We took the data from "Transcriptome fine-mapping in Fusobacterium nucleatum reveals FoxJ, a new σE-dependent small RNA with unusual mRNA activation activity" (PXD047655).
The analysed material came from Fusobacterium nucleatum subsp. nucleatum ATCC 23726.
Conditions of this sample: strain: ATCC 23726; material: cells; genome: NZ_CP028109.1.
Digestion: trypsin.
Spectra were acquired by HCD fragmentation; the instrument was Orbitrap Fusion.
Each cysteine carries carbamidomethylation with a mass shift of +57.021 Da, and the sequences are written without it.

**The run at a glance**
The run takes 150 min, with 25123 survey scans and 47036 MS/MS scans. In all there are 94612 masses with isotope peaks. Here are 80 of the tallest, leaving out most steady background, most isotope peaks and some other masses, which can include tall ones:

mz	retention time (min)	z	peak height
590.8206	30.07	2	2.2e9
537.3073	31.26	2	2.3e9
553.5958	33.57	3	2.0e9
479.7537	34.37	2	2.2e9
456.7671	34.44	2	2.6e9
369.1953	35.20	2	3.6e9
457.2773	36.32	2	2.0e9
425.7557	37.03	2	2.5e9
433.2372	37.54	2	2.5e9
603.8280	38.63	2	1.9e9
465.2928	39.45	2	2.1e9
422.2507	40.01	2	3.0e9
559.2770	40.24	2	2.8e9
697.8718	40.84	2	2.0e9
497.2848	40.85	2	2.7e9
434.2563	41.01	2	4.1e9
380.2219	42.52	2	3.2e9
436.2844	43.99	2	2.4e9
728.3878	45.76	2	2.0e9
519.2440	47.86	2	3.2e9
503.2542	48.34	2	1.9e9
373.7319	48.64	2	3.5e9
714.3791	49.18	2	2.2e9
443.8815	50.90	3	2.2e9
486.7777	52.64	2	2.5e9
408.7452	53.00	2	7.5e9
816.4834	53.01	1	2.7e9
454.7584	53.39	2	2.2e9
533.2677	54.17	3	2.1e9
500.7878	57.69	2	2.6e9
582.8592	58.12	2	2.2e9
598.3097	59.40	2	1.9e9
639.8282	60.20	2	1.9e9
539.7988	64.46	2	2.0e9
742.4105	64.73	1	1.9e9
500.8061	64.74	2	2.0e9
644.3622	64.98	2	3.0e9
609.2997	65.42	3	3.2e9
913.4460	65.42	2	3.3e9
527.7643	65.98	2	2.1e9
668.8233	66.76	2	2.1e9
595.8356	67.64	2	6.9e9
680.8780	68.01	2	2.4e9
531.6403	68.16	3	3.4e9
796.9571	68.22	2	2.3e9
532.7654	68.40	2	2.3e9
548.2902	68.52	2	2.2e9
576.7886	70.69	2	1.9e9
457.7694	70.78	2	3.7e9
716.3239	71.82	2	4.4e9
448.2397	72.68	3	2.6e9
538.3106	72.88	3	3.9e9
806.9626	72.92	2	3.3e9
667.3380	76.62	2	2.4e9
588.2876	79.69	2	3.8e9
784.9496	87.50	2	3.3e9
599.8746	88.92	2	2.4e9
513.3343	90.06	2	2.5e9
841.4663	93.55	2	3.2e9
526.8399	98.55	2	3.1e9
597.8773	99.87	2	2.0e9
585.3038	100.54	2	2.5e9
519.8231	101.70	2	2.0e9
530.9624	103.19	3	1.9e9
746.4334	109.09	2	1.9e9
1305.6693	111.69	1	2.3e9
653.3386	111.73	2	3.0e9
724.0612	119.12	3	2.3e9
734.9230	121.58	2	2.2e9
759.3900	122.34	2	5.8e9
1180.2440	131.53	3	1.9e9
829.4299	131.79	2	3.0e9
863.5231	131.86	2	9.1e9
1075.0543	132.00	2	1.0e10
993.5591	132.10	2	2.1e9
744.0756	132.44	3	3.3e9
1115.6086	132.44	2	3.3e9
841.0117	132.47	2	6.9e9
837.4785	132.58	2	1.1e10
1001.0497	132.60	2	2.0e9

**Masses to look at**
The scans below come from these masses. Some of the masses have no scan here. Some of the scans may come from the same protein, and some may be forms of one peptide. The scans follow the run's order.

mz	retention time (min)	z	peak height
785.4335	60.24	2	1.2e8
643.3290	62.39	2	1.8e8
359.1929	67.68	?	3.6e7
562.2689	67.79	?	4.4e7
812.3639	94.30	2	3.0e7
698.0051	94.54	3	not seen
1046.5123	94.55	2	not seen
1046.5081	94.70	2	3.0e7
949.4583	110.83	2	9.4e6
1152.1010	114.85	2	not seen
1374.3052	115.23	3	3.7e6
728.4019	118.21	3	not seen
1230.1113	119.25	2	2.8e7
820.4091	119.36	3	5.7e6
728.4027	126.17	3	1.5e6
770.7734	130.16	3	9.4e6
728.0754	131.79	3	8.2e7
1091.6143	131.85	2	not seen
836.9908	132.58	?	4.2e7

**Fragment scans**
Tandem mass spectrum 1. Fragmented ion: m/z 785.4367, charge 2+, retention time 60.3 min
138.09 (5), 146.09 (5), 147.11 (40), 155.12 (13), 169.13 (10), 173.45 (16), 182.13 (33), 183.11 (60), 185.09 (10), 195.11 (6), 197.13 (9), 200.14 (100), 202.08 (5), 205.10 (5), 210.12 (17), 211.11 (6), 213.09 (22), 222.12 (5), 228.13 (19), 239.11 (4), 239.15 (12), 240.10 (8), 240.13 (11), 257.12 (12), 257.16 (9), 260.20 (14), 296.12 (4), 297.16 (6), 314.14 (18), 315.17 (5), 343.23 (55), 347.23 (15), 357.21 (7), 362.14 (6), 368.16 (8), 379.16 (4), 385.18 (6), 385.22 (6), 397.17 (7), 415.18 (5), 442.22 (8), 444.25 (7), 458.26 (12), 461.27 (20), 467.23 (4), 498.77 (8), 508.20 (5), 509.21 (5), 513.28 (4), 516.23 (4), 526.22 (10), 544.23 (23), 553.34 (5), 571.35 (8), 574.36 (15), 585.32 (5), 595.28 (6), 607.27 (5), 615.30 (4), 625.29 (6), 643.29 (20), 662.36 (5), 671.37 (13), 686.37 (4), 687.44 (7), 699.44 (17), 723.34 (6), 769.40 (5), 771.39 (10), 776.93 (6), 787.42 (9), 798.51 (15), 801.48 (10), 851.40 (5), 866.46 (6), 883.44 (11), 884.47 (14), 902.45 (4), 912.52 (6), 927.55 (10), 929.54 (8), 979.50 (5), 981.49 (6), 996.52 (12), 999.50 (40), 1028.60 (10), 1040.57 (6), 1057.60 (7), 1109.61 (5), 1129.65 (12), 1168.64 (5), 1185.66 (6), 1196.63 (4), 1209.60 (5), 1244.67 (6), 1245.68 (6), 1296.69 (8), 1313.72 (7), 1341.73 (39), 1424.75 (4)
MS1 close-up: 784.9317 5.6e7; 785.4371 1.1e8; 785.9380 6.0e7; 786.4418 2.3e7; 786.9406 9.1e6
Fragment annotation:
147.11 → y1
260.20 → y2
347.23 → y3
461.27 → y4
574.36 → y5
687.44 → y6
801.48 → y7
929.54 → y8
1057.60 → y9
1185.66 → y10
1313.72 → y11
257.16 → b2
385.22 → b3
513.28 → b4
769.40 → b6
883.44 → b7
442.22 → b7²⁺
996.52 → b8
498.77 → b8²⁺
1109.61 → b9
444.25 → y4-NH3
912.52 → y8-NH3
1040.57 → y9-NH3
1168.64 → y10-NH3
1296.69 → y11-NH3
1424.75 → y12-NH3
239.15 → b2-H2O
240.13 → b2-NH3
979.50 → b8-NH3
776.93 → parent-NH3²⁺
297.16 → int. LNS-H2O
315.17 → int. LNS
385.18 → int. QQQ
Candidate: KQQQQQNLLNSLK 99%
Protein: Preprotein translocase, YajC subunit (yajC, D5RBU1)

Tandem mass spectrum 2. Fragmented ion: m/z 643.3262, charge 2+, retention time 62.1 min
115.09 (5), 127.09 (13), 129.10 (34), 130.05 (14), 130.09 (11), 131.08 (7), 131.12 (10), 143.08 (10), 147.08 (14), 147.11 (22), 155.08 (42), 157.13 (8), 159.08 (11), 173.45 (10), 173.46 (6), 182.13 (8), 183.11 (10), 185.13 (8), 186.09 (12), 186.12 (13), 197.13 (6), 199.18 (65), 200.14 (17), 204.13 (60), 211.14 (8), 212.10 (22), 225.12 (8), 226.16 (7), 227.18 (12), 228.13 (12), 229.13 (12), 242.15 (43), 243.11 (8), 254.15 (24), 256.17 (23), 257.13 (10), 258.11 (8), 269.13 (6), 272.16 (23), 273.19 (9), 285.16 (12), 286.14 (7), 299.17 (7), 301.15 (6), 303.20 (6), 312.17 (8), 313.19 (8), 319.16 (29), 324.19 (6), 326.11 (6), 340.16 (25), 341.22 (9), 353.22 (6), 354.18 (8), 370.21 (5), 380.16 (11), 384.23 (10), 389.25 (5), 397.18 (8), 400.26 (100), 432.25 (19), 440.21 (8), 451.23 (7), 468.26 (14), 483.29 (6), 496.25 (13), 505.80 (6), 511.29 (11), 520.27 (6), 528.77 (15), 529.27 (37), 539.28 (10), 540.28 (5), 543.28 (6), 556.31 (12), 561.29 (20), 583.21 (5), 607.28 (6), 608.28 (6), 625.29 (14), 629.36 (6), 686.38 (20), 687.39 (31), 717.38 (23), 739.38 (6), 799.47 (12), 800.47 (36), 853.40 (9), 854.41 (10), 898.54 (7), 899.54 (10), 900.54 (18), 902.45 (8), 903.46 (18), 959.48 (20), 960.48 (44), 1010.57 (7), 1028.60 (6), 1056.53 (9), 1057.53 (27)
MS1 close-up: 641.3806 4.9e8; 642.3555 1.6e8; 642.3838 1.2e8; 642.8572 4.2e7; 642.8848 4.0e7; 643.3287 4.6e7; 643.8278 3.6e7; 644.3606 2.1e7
Fragment annotation:
147.08 → y1
159.08 → b2
272.16 → b3
556.31 → b6
130.05 → y1-NH3
257.13 → y2-H2O
258.11 → y2-NH3
254.15 → b3-H2O
440.21 → b5-NH3
539.28 → b6-NH3
131.08 → a2
Candidate: SAIANVINNNQQ 50%
Protein: Preprotein translocase, YajC subunit (yajC, D5RBU1), if the peptide is right

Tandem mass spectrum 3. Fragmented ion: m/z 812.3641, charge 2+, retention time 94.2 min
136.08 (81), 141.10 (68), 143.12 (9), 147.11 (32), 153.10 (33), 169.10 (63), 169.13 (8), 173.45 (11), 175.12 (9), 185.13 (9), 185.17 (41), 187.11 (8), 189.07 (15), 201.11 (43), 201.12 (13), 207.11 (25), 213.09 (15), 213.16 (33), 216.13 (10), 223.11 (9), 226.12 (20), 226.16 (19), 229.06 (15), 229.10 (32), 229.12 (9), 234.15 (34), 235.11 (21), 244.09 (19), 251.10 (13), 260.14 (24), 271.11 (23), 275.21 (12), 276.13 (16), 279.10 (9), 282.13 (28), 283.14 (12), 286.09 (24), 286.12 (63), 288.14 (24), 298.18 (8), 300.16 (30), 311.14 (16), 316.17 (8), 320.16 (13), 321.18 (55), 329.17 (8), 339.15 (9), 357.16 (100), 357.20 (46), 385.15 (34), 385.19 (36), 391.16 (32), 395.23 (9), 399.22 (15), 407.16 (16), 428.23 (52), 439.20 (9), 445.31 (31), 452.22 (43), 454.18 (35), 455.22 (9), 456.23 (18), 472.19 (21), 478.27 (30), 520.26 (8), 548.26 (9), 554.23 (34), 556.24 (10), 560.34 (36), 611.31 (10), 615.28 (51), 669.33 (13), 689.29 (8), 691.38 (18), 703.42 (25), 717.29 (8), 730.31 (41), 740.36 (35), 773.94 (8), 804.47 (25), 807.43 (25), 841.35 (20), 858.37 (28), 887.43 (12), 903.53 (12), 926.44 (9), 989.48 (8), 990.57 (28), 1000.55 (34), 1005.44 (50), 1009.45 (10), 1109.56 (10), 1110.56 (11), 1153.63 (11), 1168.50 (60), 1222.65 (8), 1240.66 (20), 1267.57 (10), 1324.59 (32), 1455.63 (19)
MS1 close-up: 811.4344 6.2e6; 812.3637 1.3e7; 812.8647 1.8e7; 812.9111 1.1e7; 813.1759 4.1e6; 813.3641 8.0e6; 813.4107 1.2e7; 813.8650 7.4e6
Fragment annotation:
147.11 → y1
234.15 → y2
321.18 → y3
452.22 → y4
615.28 → y5
730.31 → y6
858.37 → y7
1005.44 → y8
1168.50 → y9
1267.57 → y10
1324.59 → y11
1455.63 → y12
169.10 → b2
357.16 → b4
456.23 → b5
1009.45 → b9
216.13 → y2-H2O
841.35 → y7-NH3
282.13 → b3-H2O
339.15 → b4-H2O
141.10 → a2
329.17 → a4
428.23 → a5
286.12 → int. PMG
288.14 → int. MGV
320.16 → int. GVY
385.19 → int. PMGV
391.16 → int. FQD
407.16 → int. QDY
439.20 → int. YFQ
548.26 → int. PMGVY
554.23 → int. YFQD
136.08 → imm Y
Candidate: APMGVYFQDYMSSK 99%
Protein: NMT1/THI5-like protein (HMPREF0397_0386, D5RB01)

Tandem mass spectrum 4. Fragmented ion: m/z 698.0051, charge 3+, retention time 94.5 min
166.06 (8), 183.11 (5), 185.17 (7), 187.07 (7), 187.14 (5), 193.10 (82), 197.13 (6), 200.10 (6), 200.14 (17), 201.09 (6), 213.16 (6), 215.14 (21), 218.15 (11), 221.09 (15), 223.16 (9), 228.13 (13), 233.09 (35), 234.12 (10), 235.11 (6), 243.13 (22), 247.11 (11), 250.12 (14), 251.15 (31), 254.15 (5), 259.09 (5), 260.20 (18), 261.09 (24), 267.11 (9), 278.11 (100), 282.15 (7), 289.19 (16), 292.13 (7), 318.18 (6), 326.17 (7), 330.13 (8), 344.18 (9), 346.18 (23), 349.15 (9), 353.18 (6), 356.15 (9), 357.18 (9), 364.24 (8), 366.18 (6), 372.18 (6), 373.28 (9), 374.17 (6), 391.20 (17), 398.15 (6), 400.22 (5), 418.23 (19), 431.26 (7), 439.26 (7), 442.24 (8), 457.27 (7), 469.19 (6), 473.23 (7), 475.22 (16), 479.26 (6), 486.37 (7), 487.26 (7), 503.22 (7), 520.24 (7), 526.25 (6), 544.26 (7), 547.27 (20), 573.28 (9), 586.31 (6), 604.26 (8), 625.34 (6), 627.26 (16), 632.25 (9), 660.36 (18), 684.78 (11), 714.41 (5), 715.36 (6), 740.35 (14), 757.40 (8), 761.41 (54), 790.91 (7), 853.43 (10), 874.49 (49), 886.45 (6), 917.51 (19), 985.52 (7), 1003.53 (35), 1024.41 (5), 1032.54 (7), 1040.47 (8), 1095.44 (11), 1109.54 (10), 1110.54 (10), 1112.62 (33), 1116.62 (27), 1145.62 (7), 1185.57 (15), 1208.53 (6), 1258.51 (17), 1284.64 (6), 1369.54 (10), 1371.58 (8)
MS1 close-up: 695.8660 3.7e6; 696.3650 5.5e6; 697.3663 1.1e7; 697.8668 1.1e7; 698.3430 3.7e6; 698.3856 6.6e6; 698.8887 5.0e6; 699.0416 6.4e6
Fragment annotation:
260.20 → y2
373.28 → y3
187.14 → y3²⁺
486.37 → y4
1112.62 → y10
625.34 → y11²⁺
790.91 → y14²⁺
221.09 → b2
349.15 → b3
193.10 → a2
Candidate: GYQYAMEHPEEAAEILIK 90%
Protein: NMT1/THI5-like protein (HMPREF0397_0386, D5RB01)

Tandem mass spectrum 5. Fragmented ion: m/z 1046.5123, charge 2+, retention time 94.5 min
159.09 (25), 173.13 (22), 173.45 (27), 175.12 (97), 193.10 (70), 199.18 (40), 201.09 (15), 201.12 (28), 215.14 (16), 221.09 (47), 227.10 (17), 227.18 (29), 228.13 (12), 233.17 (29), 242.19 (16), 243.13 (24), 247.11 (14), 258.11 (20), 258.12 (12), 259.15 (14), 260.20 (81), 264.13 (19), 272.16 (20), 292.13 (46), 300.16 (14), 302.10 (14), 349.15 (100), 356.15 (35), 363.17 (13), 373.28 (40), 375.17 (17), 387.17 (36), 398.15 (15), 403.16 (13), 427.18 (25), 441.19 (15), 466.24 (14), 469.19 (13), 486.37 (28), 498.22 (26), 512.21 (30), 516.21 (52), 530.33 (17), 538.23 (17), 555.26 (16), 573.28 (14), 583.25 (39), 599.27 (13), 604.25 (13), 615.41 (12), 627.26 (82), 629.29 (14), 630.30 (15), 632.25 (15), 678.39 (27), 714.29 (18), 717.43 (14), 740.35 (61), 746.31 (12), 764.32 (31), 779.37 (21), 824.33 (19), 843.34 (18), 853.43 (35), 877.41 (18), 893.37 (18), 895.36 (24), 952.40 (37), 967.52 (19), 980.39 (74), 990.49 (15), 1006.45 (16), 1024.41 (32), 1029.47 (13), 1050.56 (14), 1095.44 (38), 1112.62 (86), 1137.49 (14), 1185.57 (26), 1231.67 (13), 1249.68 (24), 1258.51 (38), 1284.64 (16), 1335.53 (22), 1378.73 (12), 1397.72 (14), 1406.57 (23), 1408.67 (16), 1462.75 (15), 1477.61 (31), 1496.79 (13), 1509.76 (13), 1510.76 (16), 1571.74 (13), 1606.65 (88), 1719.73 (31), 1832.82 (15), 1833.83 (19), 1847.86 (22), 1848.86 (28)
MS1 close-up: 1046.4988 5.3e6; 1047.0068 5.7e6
Same neutral mass as scan 4, in a different charge state and at about the same time. Recurring here: that scan's b2, b3, y2, y3, y4 and y10.
Fragment annotation:
260.20 → y2
373.28 → y3
486.37 → y4
615.41 → y5
1112.62 → y10
1249.68 → y11
1378.73 → y12
1509.76 → y13
221.09 → b2
349.15 → b3
512.21 → b4
583.25 → b5
714.29 → b6
843.34 → b7
980.39 → b8
1335.53 → b11
1406.57 → b12
1477.61 → b13
1606.65 → b14
1719.73 → b15
1832.82 → b16
242.19 → y2-H2O
1231.67 → y11-H2O
193.10 → a2
555.26 → a5
952.40 → a8
356.15 → int. PEE
363.17 → int. QYA
398.15 → int. MEH
427.18 → int. PEEA
469.19 → int. AMEH
498.22 → int. PEEAA
627.26 → int. PEEAAE
1510.76 → y13+i
1833.83 → b16+i
Candidate: GYQYAMEHPEEAAEILIK 99%
Protein: NMT1/THI5-like protein (HMPREF0397_0386, D5RB01)

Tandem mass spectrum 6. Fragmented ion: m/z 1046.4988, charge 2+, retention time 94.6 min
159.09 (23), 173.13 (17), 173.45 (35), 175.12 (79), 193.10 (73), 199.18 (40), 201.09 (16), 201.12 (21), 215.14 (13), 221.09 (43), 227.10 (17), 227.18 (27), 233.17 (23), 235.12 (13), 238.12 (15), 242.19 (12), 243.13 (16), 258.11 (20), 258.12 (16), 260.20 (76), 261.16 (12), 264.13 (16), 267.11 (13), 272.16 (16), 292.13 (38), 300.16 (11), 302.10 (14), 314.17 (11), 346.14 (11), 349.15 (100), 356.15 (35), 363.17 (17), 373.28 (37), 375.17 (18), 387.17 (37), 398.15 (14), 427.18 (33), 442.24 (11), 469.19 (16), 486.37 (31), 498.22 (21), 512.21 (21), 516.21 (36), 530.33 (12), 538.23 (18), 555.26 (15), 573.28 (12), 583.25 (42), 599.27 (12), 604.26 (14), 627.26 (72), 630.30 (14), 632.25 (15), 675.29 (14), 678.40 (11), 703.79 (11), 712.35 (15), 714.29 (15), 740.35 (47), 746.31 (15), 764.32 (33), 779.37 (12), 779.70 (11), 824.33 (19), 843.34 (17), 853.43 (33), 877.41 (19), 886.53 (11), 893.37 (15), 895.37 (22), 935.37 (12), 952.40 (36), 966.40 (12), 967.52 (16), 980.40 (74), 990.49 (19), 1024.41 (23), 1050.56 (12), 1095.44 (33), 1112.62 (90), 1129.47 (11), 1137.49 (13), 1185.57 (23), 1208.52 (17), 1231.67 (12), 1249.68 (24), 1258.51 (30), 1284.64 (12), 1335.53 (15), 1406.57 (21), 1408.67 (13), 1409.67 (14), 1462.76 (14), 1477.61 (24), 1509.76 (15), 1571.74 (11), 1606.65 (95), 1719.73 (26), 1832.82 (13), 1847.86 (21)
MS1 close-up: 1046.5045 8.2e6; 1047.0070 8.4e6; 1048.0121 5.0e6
The same neutral mass as scan 4, in a different charge state and at about the same time. Recurring here: scan 4's b2, b3, y2, y3, y4 and y10.
Fragment annotation:
260.20 → y2
373.28 → y3
486.37 → y4
886.53 → y8
1112.62 → y10
1249.68 → y11
1509.76 → y13
221.09 → b2
349.15 → b3
512.21 → b4
583.25 → b5
714.29 → b6
843.34 → b7
980.40 → b8
1335.53 → b11
1406.57 → b12
703.79 → b12²⁺
1477.61 → b13
1606.65 → b14
1719.73 → b15
1832.82 → b16
242.19 → y2-H2O
1231.67 → y11-H2O
193.10 → a2
555.26 → a5
952.40 → a8
314.17 → int. AEI
356.15 → int. PEE
363.17 → int. QYA
398.15 → int. MEH
427.18 → int. PEEA
469.19 → int. AMEH
498.22 → int. PEEAA
627.26 → int. PEEAAE
Candidate: GYQYAMEHPEEAAEILIK 90%
Protein: NMT1/THI5-like protein (HMPREF0397_0386, D5RB01)

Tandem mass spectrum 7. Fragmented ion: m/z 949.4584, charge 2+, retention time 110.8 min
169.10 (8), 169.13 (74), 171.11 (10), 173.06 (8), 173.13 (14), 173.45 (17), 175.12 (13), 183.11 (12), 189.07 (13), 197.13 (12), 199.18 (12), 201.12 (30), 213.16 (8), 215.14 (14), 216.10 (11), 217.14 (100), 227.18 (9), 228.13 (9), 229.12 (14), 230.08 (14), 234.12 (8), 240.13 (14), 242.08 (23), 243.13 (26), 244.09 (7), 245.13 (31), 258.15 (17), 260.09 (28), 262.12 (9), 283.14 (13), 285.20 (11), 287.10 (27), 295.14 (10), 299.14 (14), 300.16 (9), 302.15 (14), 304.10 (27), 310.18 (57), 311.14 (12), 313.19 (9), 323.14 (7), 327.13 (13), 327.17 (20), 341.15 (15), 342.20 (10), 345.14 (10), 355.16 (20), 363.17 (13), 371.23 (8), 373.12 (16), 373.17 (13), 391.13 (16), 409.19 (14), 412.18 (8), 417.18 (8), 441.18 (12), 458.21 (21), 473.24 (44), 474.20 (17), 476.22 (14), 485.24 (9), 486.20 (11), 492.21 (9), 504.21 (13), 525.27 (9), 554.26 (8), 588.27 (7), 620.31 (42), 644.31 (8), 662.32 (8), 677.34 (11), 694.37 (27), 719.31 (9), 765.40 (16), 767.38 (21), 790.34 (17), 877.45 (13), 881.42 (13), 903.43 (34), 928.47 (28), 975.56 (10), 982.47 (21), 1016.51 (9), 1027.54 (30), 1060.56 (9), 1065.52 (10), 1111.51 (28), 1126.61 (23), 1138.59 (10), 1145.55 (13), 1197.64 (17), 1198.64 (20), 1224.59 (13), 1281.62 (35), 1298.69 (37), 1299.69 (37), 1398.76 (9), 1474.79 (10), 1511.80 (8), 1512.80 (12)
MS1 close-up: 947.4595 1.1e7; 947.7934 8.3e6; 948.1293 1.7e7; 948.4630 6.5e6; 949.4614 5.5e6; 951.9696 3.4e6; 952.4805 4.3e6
Fragment annotation:
310.18 → y2
473.24 → y3
620.31 → y4
767.38 → y5
881.42 → y6
982.47 → y7
1111.51 → y8
1224.59 → y9
1281.62 → y10
245.13 → b2
302.15 → b3
417.18 → b4
504.21 → b5
486.20 → b5-H2O
217.14 → a2
476.22 → a5
240.13 → int. SLG-H2O
242.08 → int. GDS-H2O
258.15 → int. SLG
260.09 → int. GDS
300.16 → int. GIE
304.10 → int. MGD
327.13 → int. ETN-H2O
345.14 → int. ETN
363.17 → int. TNF
371.23 → int. SLGI
373.17 → int. GDSL
391.13 → int. MGDS
409.19 → int. NFF
458.21 → int. FFY
474.20 → int. FYY
492.21 → int. ETNF
Candidate: IMGDSLGIETNFFYYK 99%
Protein: NMT1/THI5-like protein (HMPREF0397_0386, D5RB01)

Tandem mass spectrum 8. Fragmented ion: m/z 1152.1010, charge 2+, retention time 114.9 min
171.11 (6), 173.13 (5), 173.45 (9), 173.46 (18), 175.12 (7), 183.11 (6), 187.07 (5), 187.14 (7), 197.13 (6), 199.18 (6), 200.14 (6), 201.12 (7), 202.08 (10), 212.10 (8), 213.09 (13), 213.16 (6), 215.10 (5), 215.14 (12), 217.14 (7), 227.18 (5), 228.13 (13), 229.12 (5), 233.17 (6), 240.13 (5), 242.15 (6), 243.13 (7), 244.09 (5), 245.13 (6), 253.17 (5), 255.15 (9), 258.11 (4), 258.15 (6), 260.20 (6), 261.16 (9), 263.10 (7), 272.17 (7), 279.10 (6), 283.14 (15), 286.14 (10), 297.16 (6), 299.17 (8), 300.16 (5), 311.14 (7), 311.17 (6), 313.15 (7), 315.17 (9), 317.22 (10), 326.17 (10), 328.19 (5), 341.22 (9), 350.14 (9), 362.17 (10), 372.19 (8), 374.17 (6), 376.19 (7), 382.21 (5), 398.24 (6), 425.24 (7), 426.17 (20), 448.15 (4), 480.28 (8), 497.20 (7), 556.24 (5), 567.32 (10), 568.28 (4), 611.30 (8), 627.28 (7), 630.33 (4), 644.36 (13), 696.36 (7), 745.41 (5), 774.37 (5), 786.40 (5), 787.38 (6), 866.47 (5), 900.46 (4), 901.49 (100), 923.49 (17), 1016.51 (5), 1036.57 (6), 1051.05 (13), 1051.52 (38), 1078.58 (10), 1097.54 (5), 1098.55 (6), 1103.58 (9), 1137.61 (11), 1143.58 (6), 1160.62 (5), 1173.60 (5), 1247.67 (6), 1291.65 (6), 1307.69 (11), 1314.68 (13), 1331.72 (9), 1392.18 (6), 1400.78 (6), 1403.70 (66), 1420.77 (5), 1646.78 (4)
Fragment annotation:
317.22 → y3
480.28 → y4
1314.68 → y12
215.10 → b2
362.17 → b3
200.14 → y2-H2O
201.12 → y2-NH3
Candidate: VDFLLDWVPNTNHTGLYVAK as its M+1 isotope 70%
Protein: NMT1/THI5-like protein (HMPREF0397_0386, D5RB01), if the peptide is right

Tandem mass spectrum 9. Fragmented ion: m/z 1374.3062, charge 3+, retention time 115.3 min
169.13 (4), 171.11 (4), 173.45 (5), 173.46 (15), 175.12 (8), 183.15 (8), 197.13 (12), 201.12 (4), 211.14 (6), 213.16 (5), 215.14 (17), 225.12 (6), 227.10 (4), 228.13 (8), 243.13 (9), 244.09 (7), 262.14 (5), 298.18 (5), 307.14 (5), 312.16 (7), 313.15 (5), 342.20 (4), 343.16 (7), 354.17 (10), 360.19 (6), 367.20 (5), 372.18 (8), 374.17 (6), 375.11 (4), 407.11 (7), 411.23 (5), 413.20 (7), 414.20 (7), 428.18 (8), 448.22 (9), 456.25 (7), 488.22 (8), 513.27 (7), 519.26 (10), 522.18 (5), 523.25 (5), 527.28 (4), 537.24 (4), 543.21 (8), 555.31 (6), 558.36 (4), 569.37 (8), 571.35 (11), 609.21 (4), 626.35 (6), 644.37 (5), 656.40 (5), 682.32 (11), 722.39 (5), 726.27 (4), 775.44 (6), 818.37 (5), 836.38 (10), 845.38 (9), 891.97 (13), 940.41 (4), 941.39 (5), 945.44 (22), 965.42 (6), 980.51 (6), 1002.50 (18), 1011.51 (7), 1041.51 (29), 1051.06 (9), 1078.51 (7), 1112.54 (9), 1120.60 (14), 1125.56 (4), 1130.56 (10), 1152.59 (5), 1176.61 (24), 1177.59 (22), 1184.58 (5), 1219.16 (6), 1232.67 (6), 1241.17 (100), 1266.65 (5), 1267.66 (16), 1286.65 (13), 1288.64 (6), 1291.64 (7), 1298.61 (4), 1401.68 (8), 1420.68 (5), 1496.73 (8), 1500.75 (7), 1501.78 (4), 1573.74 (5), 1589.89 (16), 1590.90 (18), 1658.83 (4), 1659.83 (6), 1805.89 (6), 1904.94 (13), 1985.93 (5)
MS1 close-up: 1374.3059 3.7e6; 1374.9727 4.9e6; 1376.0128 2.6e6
Fragment annotation:
262.14 → y2
448.22 → y3
519.26 → y4
682.32 → y5
845.38 → y6
1041.51 → y8
1112.54 → y9
1298.61 → y11
1573.74 → y14
1985.93 → y18
375.11 → b4
522.18 → b5
609.21 → b6
836.38 → b8
965.42 → b9
1078.51 → b10
818.37 → b8-H2O
Candidate: DSGDFSKVELVPNTDDNSITPLSN[+0.9840]GAFDAAPVYYAWDK as its M+1 isotope 80%
Protein: NMT1/THI5-like protein (HMPREF0397_0386, D5RB01), if the peptide is right

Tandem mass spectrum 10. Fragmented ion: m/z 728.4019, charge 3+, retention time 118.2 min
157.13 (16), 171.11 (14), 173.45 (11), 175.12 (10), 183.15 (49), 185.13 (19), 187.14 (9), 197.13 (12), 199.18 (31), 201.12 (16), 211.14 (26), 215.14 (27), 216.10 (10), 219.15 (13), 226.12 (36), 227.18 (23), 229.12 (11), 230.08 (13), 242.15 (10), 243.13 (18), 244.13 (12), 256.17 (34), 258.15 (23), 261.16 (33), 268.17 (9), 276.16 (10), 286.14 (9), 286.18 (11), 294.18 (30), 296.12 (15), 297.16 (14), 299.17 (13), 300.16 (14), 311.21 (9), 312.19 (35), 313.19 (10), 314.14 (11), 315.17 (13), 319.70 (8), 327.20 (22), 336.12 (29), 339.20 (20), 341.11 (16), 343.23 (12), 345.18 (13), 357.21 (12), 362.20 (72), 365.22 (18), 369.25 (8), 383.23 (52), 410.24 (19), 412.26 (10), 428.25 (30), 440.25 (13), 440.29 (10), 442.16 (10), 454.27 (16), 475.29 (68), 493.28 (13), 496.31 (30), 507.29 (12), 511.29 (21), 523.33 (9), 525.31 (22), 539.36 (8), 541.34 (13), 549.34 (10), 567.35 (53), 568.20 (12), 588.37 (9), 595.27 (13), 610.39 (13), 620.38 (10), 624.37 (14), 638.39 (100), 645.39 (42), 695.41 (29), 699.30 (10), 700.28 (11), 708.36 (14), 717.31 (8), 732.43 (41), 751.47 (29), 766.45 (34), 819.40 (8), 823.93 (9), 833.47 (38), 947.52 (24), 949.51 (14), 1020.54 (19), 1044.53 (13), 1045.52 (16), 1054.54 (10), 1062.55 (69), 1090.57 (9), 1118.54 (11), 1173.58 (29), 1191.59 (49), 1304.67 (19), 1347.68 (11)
Fragment annotation:
261.16 → y2
362.20 → y3
475.29 → y4
588.37 → y5
645.39 → y6
732.43 → y7
833.47 → y8
947.52 → y9
1062.55 → y10
1191.59 → y11
1304.67 → y12
226.12 → b3
339.20 → b4
440.25 → b5
511.29 → b6
624.37 → b7
695.41 → b8
766.45 → b9
244.13 → y2-NH3
345.18 → y3-NH3
286.18 → y5-NH3²⁺
1044.53 → y10-H2O
1045.52 → y10-NH3
1173.58 → y11-H2O
493.28 → b6-H2O
311.21 → a4
412.26 → a5
256.17 → int. AIA
258.15 → int. SGI
294.18 → int. PIT-H2O
312.19 → int. PIT
327.20 → int. AIAA
357.21 → int. TAIA
369.25 → int. IAAI
383.23 → int. APIT
496.31 → int. PITAI
567.35 → int. PITAIA
Candidate: GAPITAIAAIIEN[+0.9840]NTSGIITNK 95%
Protein: NMT1/THI5-like protein (HMPREF0397_0386, D5RB01)

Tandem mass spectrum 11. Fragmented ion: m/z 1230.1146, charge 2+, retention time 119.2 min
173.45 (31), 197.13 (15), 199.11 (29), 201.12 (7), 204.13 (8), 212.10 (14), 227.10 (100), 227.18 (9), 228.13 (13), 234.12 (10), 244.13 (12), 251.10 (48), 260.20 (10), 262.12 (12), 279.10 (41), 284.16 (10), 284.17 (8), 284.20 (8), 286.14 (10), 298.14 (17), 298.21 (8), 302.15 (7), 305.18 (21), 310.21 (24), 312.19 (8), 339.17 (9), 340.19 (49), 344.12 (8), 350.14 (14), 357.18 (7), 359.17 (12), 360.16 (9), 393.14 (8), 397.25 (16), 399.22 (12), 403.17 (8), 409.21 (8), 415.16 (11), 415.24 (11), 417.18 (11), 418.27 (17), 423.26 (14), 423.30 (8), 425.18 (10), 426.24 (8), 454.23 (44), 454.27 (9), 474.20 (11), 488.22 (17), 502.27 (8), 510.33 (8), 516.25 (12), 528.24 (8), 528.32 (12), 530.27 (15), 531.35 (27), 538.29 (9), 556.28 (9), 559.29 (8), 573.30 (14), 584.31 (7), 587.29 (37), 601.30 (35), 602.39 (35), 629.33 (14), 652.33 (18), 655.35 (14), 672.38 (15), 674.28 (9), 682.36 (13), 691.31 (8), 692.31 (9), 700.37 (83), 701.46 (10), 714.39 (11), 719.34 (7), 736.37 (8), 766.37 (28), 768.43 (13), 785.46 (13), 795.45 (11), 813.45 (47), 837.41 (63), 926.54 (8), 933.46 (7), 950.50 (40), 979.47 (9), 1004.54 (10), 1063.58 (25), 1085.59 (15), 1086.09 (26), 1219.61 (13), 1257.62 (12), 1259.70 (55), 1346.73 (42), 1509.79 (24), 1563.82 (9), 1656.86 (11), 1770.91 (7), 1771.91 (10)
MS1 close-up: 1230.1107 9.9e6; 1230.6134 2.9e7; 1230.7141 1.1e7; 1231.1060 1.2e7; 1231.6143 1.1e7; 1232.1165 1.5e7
Fragment annotation:
260.20 → y2
423.26 → y3
538.29 → y4
652.33 → y5
766.37 → y6
837.41 → y7
950.50 → y8
1063.58 → y9
1259.70 → y11
1346.73 → y12
1509.79 → y13
1656.86 → y14
1770.91 → y15
279.10 → b2
350.14 → b3
933.46 → y8-NH3
251.10 → a2
284.16 → int. SPV
298.14 → int. APE
298.21 → int. IIA
310.21 → int. PVI
339.17 → int. ELN-H2O
340.19 → int. PEL
344.12 → int. NND
357.18 → int. ELN
393.14 → int. NDY
397.25 → int. SPVI
415.16 → int. ANND
423.30 → int. PVII
425.18 → int. NFY
454.23 → int. PELN
601.30 → int. PELNF
1771.91 → y15+i
Candidate: DYAPELNFYSPVIIANNDYLK 99%
Protein: NMT1/THI5-like protein (HMPREF0397_0386, D5RB01)

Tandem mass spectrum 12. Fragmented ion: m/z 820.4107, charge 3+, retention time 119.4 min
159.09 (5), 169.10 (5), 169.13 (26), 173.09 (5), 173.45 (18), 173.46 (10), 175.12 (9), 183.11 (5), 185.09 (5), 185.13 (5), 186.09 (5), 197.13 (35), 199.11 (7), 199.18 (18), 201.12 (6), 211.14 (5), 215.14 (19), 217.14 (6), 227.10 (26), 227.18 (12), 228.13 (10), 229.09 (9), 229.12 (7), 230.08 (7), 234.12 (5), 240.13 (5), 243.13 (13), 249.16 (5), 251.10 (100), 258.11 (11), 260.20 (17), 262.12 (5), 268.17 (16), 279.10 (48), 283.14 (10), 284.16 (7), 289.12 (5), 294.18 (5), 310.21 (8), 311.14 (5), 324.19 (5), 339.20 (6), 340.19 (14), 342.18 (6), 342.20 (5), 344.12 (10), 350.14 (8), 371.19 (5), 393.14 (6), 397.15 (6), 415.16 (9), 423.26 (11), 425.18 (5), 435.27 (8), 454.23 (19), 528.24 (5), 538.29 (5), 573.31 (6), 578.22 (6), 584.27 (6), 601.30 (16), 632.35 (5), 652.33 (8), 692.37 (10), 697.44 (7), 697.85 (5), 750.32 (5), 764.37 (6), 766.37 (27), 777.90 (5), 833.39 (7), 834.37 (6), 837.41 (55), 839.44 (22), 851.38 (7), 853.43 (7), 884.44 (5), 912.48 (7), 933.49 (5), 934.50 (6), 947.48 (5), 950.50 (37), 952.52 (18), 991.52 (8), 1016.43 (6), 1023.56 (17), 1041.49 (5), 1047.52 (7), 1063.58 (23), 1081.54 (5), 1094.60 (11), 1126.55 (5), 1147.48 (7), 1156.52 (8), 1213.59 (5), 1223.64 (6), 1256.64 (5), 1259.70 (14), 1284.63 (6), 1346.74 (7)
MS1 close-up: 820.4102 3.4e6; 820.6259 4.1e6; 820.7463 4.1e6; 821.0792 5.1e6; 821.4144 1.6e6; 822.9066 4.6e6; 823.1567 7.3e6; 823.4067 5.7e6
Same neutral mass as scan 11, in a different charge state and at about the same time. The peaks in common include scan 11's y4, y5, y6, y7, y8, y9, y11 and y12.
Fragment annotation:
260.20 → y2
423.26 → y3
538.29 → y4
652.33 → y5
766.37 → y6
837.41 → y7
950.50 → y8
1063.58 → y9
1259.70 → y11
1346.74 → y12
279.10 → b2
350.14 → b3
251.10 → a2
284.16 → int. SPV
310.21 → int. PVI
340.19 → int. PEL
344.12 → int. NND
393.14 → int. NDY
415.16 → int. ANND
425.18 → int. NFY
454.23 → int. PELN
601.30 → int. PELNF
764.37 → int. PELNFY
Candidate: DYAPELNFYSPVIIANNDYLK 99%
Protein: NMT1/THI5-like protein (HMPREF0397_0386, D5RB01)

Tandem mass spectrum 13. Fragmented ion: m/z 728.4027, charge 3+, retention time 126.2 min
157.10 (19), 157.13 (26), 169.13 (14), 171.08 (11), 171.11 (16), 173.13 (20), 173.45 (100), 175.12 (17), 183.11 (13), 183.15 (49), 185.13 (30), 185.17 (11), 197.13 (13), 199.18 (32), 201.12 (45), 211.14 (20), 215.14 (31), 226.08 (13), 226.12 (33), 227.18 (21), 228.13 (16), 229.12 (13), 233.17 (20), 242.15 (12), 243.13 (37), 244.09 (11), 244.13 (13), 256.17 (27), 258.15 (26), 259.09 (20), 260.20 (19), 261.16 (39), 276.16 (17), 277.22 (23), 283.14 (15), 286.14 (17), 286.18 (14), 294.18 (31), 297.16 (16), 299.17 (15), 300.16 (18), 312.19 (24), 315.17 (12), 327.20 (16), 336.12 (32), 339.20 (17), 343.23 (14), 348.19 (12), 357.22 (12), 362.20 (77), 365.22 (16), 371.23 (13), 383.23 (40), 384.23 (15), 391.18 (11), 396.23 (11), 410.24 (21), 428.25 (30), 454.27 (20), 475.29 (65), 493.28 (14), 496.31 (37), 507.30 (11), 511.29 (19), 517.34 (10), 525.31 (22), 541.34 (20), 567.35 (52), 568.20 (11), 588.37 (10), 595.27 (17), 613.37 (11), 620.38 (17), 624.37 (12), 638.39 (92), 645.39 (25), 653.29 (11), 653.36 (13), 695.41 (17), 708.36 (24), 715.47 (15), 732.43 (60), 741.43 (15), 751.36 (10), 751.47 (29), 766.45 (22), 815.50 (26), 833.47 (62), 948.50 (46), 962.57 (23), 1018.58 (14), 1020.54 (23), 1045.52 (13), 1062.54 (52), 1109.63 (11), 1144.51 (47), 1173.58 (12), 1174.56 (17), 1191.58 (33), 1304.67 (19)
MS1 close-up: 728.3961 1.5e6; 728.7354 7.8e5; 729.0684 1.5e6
The same precursor as scan 10, but 8 min later. A modification may sit on another residue here, which would move the fragments between the two sites. Shared peaks include that scan's y4, y5, y6, y7, y8, y10, y11 and y12.
Fragment annotation:
261.16 → y2
362.20 → y3
475.29 → y4
588.37 → y5
645.39 → y6
732.43 → y7
833.47 → y8
948.50 → y9
1062.54 → y10
1191.58 → y11
1304.67 → y12
653.36 → y19³⁺
226.12 → b3
339.20 → b4
511.29 → b6
624.37 → b7
695.41 → b8
766.45 → b9
244.13 → y2-NH3
286.18 → y5-NH3²⁺
1045.52 → y10-NH3
1173.58 → y11-H2O
1174.56 → y11-NH3
493.28 → b6-H2O
256.17 → int. AIA
258.15 → int. SGI
294.18 → int. PIT-H2O
312.19 → int. PIT
327.20 → int. AIAA
357.22 → int. TAIA
371.23 → int. SGII
383.23 → int. APIT
496.31 → int. PITAI
567.35 → int. PITAIA
Candidate: GAPITAIAAIIENN[+0.9840]TSGIITNK 98%
Protein: NMT1/THI5-like protein (HMPREF0397_0386, D5RB01)

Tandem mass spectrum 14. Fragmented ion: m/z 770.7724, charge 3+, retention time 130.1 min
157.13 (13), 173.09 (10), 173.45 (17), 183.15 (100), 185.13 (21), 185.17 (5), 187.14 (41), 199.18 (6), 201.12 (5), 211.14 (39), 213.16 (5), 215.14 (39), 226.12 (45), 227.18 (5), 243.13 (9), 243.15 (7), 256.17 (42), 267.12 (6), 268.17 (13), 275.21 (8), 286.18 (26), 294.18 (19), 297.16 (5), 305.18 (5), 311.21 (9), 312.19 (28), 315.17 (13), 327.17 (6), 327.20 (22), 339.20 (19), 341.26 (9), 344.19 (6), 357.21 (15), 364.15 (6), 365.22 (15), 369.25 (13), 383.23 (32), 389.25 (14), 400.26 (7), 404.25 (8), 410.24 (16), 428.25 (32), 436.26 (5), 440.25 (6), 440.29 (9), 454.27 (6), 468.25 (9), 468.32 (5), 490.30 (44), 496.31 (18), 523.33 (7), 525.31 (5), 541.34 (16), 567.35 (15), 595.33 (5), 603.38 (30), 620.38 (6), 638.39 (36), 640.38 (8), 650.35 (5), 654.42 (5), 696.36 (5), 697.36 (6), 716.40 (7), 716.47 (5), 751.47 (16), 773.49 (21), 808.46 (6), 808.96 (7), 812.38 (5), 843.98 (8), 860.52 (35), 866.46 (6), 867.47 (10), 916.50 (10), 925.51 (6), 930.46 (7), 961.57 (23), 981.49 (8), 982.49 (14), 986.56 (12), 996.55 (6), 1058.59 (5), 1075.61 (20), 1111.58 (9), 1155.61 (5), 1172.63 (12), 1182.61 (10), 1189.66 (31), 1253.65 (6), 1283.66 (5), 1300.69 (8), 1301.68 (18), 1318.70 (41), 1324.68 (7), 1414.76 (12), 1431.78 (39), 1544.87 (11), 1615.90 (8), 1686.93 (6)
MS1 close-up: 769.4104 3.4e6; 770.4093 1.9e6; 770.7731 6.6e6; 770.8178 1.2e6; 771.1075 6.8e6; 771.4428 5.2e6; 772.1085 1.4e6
Against scan 13, the neutral mass is about 127.11 Da heavier. The peaks in common include scan 13's b3 and b4. Moved by the same mass: that scan's y9 to 1075.61 (y10 here), y10 to 1189.66 (y11 here), y11 to 1318.70 (y12 here), y12 to 1431.78 (y13 here).
Fragment annotation:
275.21 → y2
389.25 → y3
490.30 → y4
603.38 → y5
716.47 → y6
773.49 → y7
860.52 → y8
961.57 → y9
1075.61 → y10
1189.66 → y11
595.33 → y11²⁺
1318.70 → y12
1431.78 → y13
716.40 → y13²⁺
1544.87 → y14
1615.90 → y15
808.46 → y15²⁺
1686.93 → y16
843.98 → y16²⁺
986.56 → y19²⁺
226.12 → b3
339.20 → b4
440.25 → b5
1058.59 → y10-NH3
1172.63 → y11-NH3
1300.69 → y12-H2O
1301.68 → y12-NH3
1414.76 → y13-NH3
311.21 → a4
256.17 → int. AIA
294.18 → int. PIT-H2O
312.19 → int. PIT
327.20 → int. AIAA
344.19 → int. TNK
369.25 → int. IAAI
383.23 → int. APIT
496.31 → int. PITAI
567.35 → int. PITAIA
808.96 → y15²⁺+i
Candidate: GAPITAIAAIIENNTSGIITNKK 99%
Protein: NMT1/THI5-like protein (HMPREF0397_0386, D5RB01)
Probable second peptide in the scan: TLAASIDGIYEASVK [z=2] - b2 215.14, b3 286.18, b4 357.21, y4 404.25, y6 696.36, y8 866.46, y9 981.49

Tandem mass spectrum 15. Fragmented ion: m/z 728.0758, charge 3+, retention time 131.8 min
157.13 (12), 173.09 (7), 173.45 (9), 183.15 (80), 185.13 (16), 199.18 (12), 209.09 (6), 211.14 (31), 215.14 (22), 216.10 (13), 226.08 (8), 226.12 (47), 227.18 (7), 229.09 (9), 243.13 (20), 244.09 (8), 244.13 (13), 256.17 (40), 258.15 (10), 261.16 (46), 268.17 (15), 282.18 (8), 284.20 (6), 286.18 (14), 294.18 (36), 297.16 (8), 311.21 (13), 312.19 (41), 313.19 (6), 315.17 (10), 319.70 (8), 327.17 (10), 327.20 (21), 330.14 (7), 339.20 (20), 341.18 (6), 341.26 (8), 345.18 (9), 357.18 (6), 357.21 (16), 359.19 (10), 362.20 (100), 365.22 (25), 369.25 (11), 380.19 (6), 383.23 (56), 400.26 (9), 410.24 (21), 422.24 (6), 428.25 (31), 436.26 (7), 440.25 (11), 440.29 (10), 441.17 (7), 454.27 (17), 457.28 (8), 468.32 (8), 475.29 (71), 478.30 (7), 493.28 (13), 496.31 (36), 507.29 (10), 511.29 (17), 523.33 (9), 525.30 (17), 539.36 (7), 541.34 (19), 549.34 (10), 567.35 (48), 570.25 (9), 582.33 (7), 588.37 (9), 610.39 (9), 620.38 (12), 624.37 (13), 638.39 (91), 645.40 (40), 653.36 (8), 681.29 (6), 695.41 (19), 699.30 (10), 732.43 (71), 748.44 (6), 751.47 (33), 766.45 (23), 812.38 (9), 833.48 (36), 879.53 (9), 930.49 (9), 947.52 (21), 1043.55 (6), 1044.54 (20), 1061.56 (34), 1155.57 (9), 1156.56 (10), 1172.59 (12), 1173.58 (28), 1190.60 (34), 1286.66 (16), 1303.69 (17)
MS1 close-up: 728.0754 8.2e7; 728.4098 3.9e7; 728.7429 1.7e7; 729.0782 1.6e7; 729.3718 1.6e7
Compared with scan 10, the neutral mass is about 0.98 Da lighter. The peaks in common include scan 10's y2, y3, y4, y5, y6, y7, y8 and y9. Moved by the same mass: scan 10's y10 to 1061.56, y11 to 1190.60, y12 to 1303.69.
Fragment annotation:
261.16 → y2
362.20 → y3
475.29 → y4
588.37 → y5
645.40 → y6
732.43 → y7
833.48 → y8
947.52 → y9
1061.56 → y10
1190.60 → y11
1303.69 → y12
226.12 → b3
339.20 → b4
440.25 → b5
511.29 → b6
624.37 → b7
695.41 → b8
766.45 → b9
879.53 → b10
244.13 → y2-NH3
345.18 → y3-NH3
173.09 → y3-NH3²⁺
457.28 → y4-H2O
286.18 → y5-NH3²⁺
930.49 → y9-NH3
1043.55 → y10-H2O
1044.54 → y10-NH3
1172.59 → y11-H2O
1173.58 → y11-NH3
1286.66 → y12-NH3
422.24 → b5-H2O
493.28 → b6-H2O
748.44 → b9-H2O
311.21 → a4
157.13 → int. AI-CO
183.15 → int. PI-CO
185.13 → int. AI
199.18 → int. II-CO
211.14 → int. PI
215.14 → int. IT
216.10 → int. NT
226.08 → int. EN-H2O
227.18 → int. II
229.09 → int. NN
243.13 → int. IE
244.09 → int. EN
256.17 → int. AIA
258.15 → int. SGI
282.18 → int. API
284.20 → int. GII
294.18 → int. PIT-H2O
312.19 → int. PIT
327.20 → int. AIAA
330.14 → int. NNT
357.18 → int. IEN
357.21 → int. TAIA
359.19 → int. TSGI
369.25 → int. IAAI
383.23 → int. APIT
496.31 → int. PITAI
567.35 → int. PITAIA
Candidate: GAPITAIAAIIENNTSGIITNK 99%
Protein: NMT1/THI5-like protein (HMPREF0397_0386, D5RB01)

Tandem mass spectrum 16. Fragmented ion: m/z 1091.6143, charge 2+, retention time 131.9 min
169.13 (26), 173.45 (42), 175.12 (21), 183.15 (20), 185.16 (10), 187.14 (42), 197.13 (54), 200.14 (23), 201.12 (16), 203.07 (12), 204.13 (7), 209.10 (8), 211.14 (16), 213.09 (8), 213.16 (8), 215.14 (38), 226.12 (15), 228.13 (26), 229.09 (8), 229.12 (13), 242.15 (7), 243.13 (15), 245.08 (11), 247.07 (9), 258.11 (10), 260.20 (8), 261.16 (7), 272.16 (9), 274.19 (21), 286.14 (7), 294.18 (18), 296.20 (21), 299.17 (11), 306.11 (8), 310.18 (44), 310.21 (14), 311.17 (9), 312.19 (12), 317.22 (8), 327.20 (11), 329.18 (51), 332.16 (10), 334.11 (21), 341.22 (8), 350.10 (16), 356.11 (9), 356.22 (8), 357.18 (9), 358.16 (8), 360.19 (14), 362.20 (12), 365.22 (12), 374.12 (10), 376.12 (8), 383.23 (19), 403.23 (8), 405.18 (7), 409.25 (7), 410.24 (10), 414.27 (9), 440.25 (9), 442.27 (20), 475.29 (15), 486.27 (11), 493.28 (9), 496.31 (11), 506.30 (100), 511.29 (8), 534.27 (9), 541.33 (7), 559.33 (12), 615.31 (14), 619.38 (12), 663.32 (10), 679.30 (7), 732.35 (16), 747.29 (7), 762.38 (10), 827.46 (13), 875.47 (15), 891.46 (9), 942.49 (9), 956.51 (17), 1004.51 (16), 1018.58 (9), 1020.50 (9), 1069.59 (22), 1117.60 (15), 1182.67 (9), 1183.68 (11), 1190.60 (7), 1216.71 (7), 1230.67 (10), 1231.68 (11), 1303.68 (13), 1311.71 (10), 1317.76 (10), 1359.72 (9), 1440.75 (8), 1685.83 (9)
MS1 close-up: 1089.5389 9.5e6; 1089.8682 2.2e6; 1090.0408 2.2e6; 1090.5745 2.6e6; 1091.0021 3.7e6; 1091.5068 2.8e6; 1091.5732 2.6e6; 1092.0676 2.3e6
Same neutral mass as scan 15, in a different charge state and at about the same time. The peaks in common include scan 15's b3, b5, b6, y2, y3, y4, y11 and y12.
Fragment annotation:
261.16 → y2
362.20 → y3
475.29 → y4
1190.60 → y11
1303.68 → y12
226.12 → b3
440.25 → b5
511.29 → b6
827.46 → y16-H2O²⁺
1018.58 → y20-H2O²⁺
493.28 → b6-H2O
Candidate: GAPITAIAAIIENNTSGIITNK 90%
Protein: NMT1/THI5-like protein (HMPREF0397_0386, D5RB01)
Probable second peptide in the scan: SDM[+15.9949]VEDEELLELVEMEVR [z=2] - y1 175.12, b2 203.07, y2 274.19, b3 350.10, y3 403.23, y4 534.27, y5 663.32, y6 762.38, y7 875.47, y8 1004.51, y9 1117.60, y10 1230.67, y11 1359.72

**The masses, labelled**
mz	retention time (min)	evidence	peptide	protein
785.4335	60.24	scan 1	KQQQQQNLLNSLK	yajC
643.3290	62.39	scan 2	SAIANVINNNQQ (only a guess)	yajC, if the peptide is right
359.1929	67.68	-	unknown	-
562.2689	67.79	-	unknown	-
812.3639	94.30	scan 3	APMGVYFQDYMSSK	NMT1/THI5-like protein (D5RB01)
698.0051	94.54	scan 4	GYQYAMEHPEEAAEILIK	NMT1/THI5-like protein (D5RB01)
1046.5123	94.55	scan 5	GYQYAMEHPEEAAEILIK	NMT1/THI5-like protein (D5RB01)
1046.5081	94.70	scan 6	GYQYAMEHPEEAAEILIK	NMT1/THI5-like protein (D5RB01)
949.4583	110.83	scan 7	IMGDSLGIETNFFYYK	NMT1/THI5-like protein (D5RB01)
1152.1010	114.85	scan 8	VDFLLDWVPNTNHTGLYVAK as its M+1 isotope (uncertain)	NMT1/THI5-like protein (D5RB01), if the peptide is right
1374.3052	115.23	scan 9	DSGDFSKVELVPNTDDNSITPLSN[+0.9840]GAFDAAPVYYAWDK as its M+1 isotope (uncertain)	NMT1/THI5-like protein (D5RB01), if the peptide is right
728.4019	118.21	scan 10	GAPITAIAAIIEN[+0.9840]NTSGIITNK	NMT1/THI5-like protein (D5RB01)
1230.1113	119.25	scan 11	DYAPELNFYSPVIIANNDYLK	NMT1/THI5-like protein (D5RB01)
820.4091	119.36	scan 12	DYAPELNFYSPVIIANNDYLK	NMT1/THI5-like protein (D5RB01)
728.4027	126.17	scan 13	GAPITAIAAIIENN[+0.9840]TSGIITNK	NMT1/THI5-like protein (D5RB01)
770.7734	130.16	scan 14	GAPITAIAAIIENNTSGIITNKK	NMT1/THI5-like protein (D5RB01)
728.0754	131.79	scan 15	GAPITAIAAIIENNTSGIITNK	NMT1/THI5-like protein (D5RB01)
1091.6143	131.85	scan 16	GAPITAIAAIIENNTSGIITNK	NMT1/THI5-like protein (D5RB01)
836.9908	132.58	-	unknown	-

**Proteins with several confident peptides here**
- Scans 3, 4, 5, 6, 7, 10, 11, 12, 13, 14, 15 and 16: 6 peptides of NMT1/THI5-like protein (HMPREF0397_0386, D5RB01). These scans cover residues 88-101, 105-127, 198-234 and 250-267 of its 334 residues. Scans 8 and 9 may belong here too.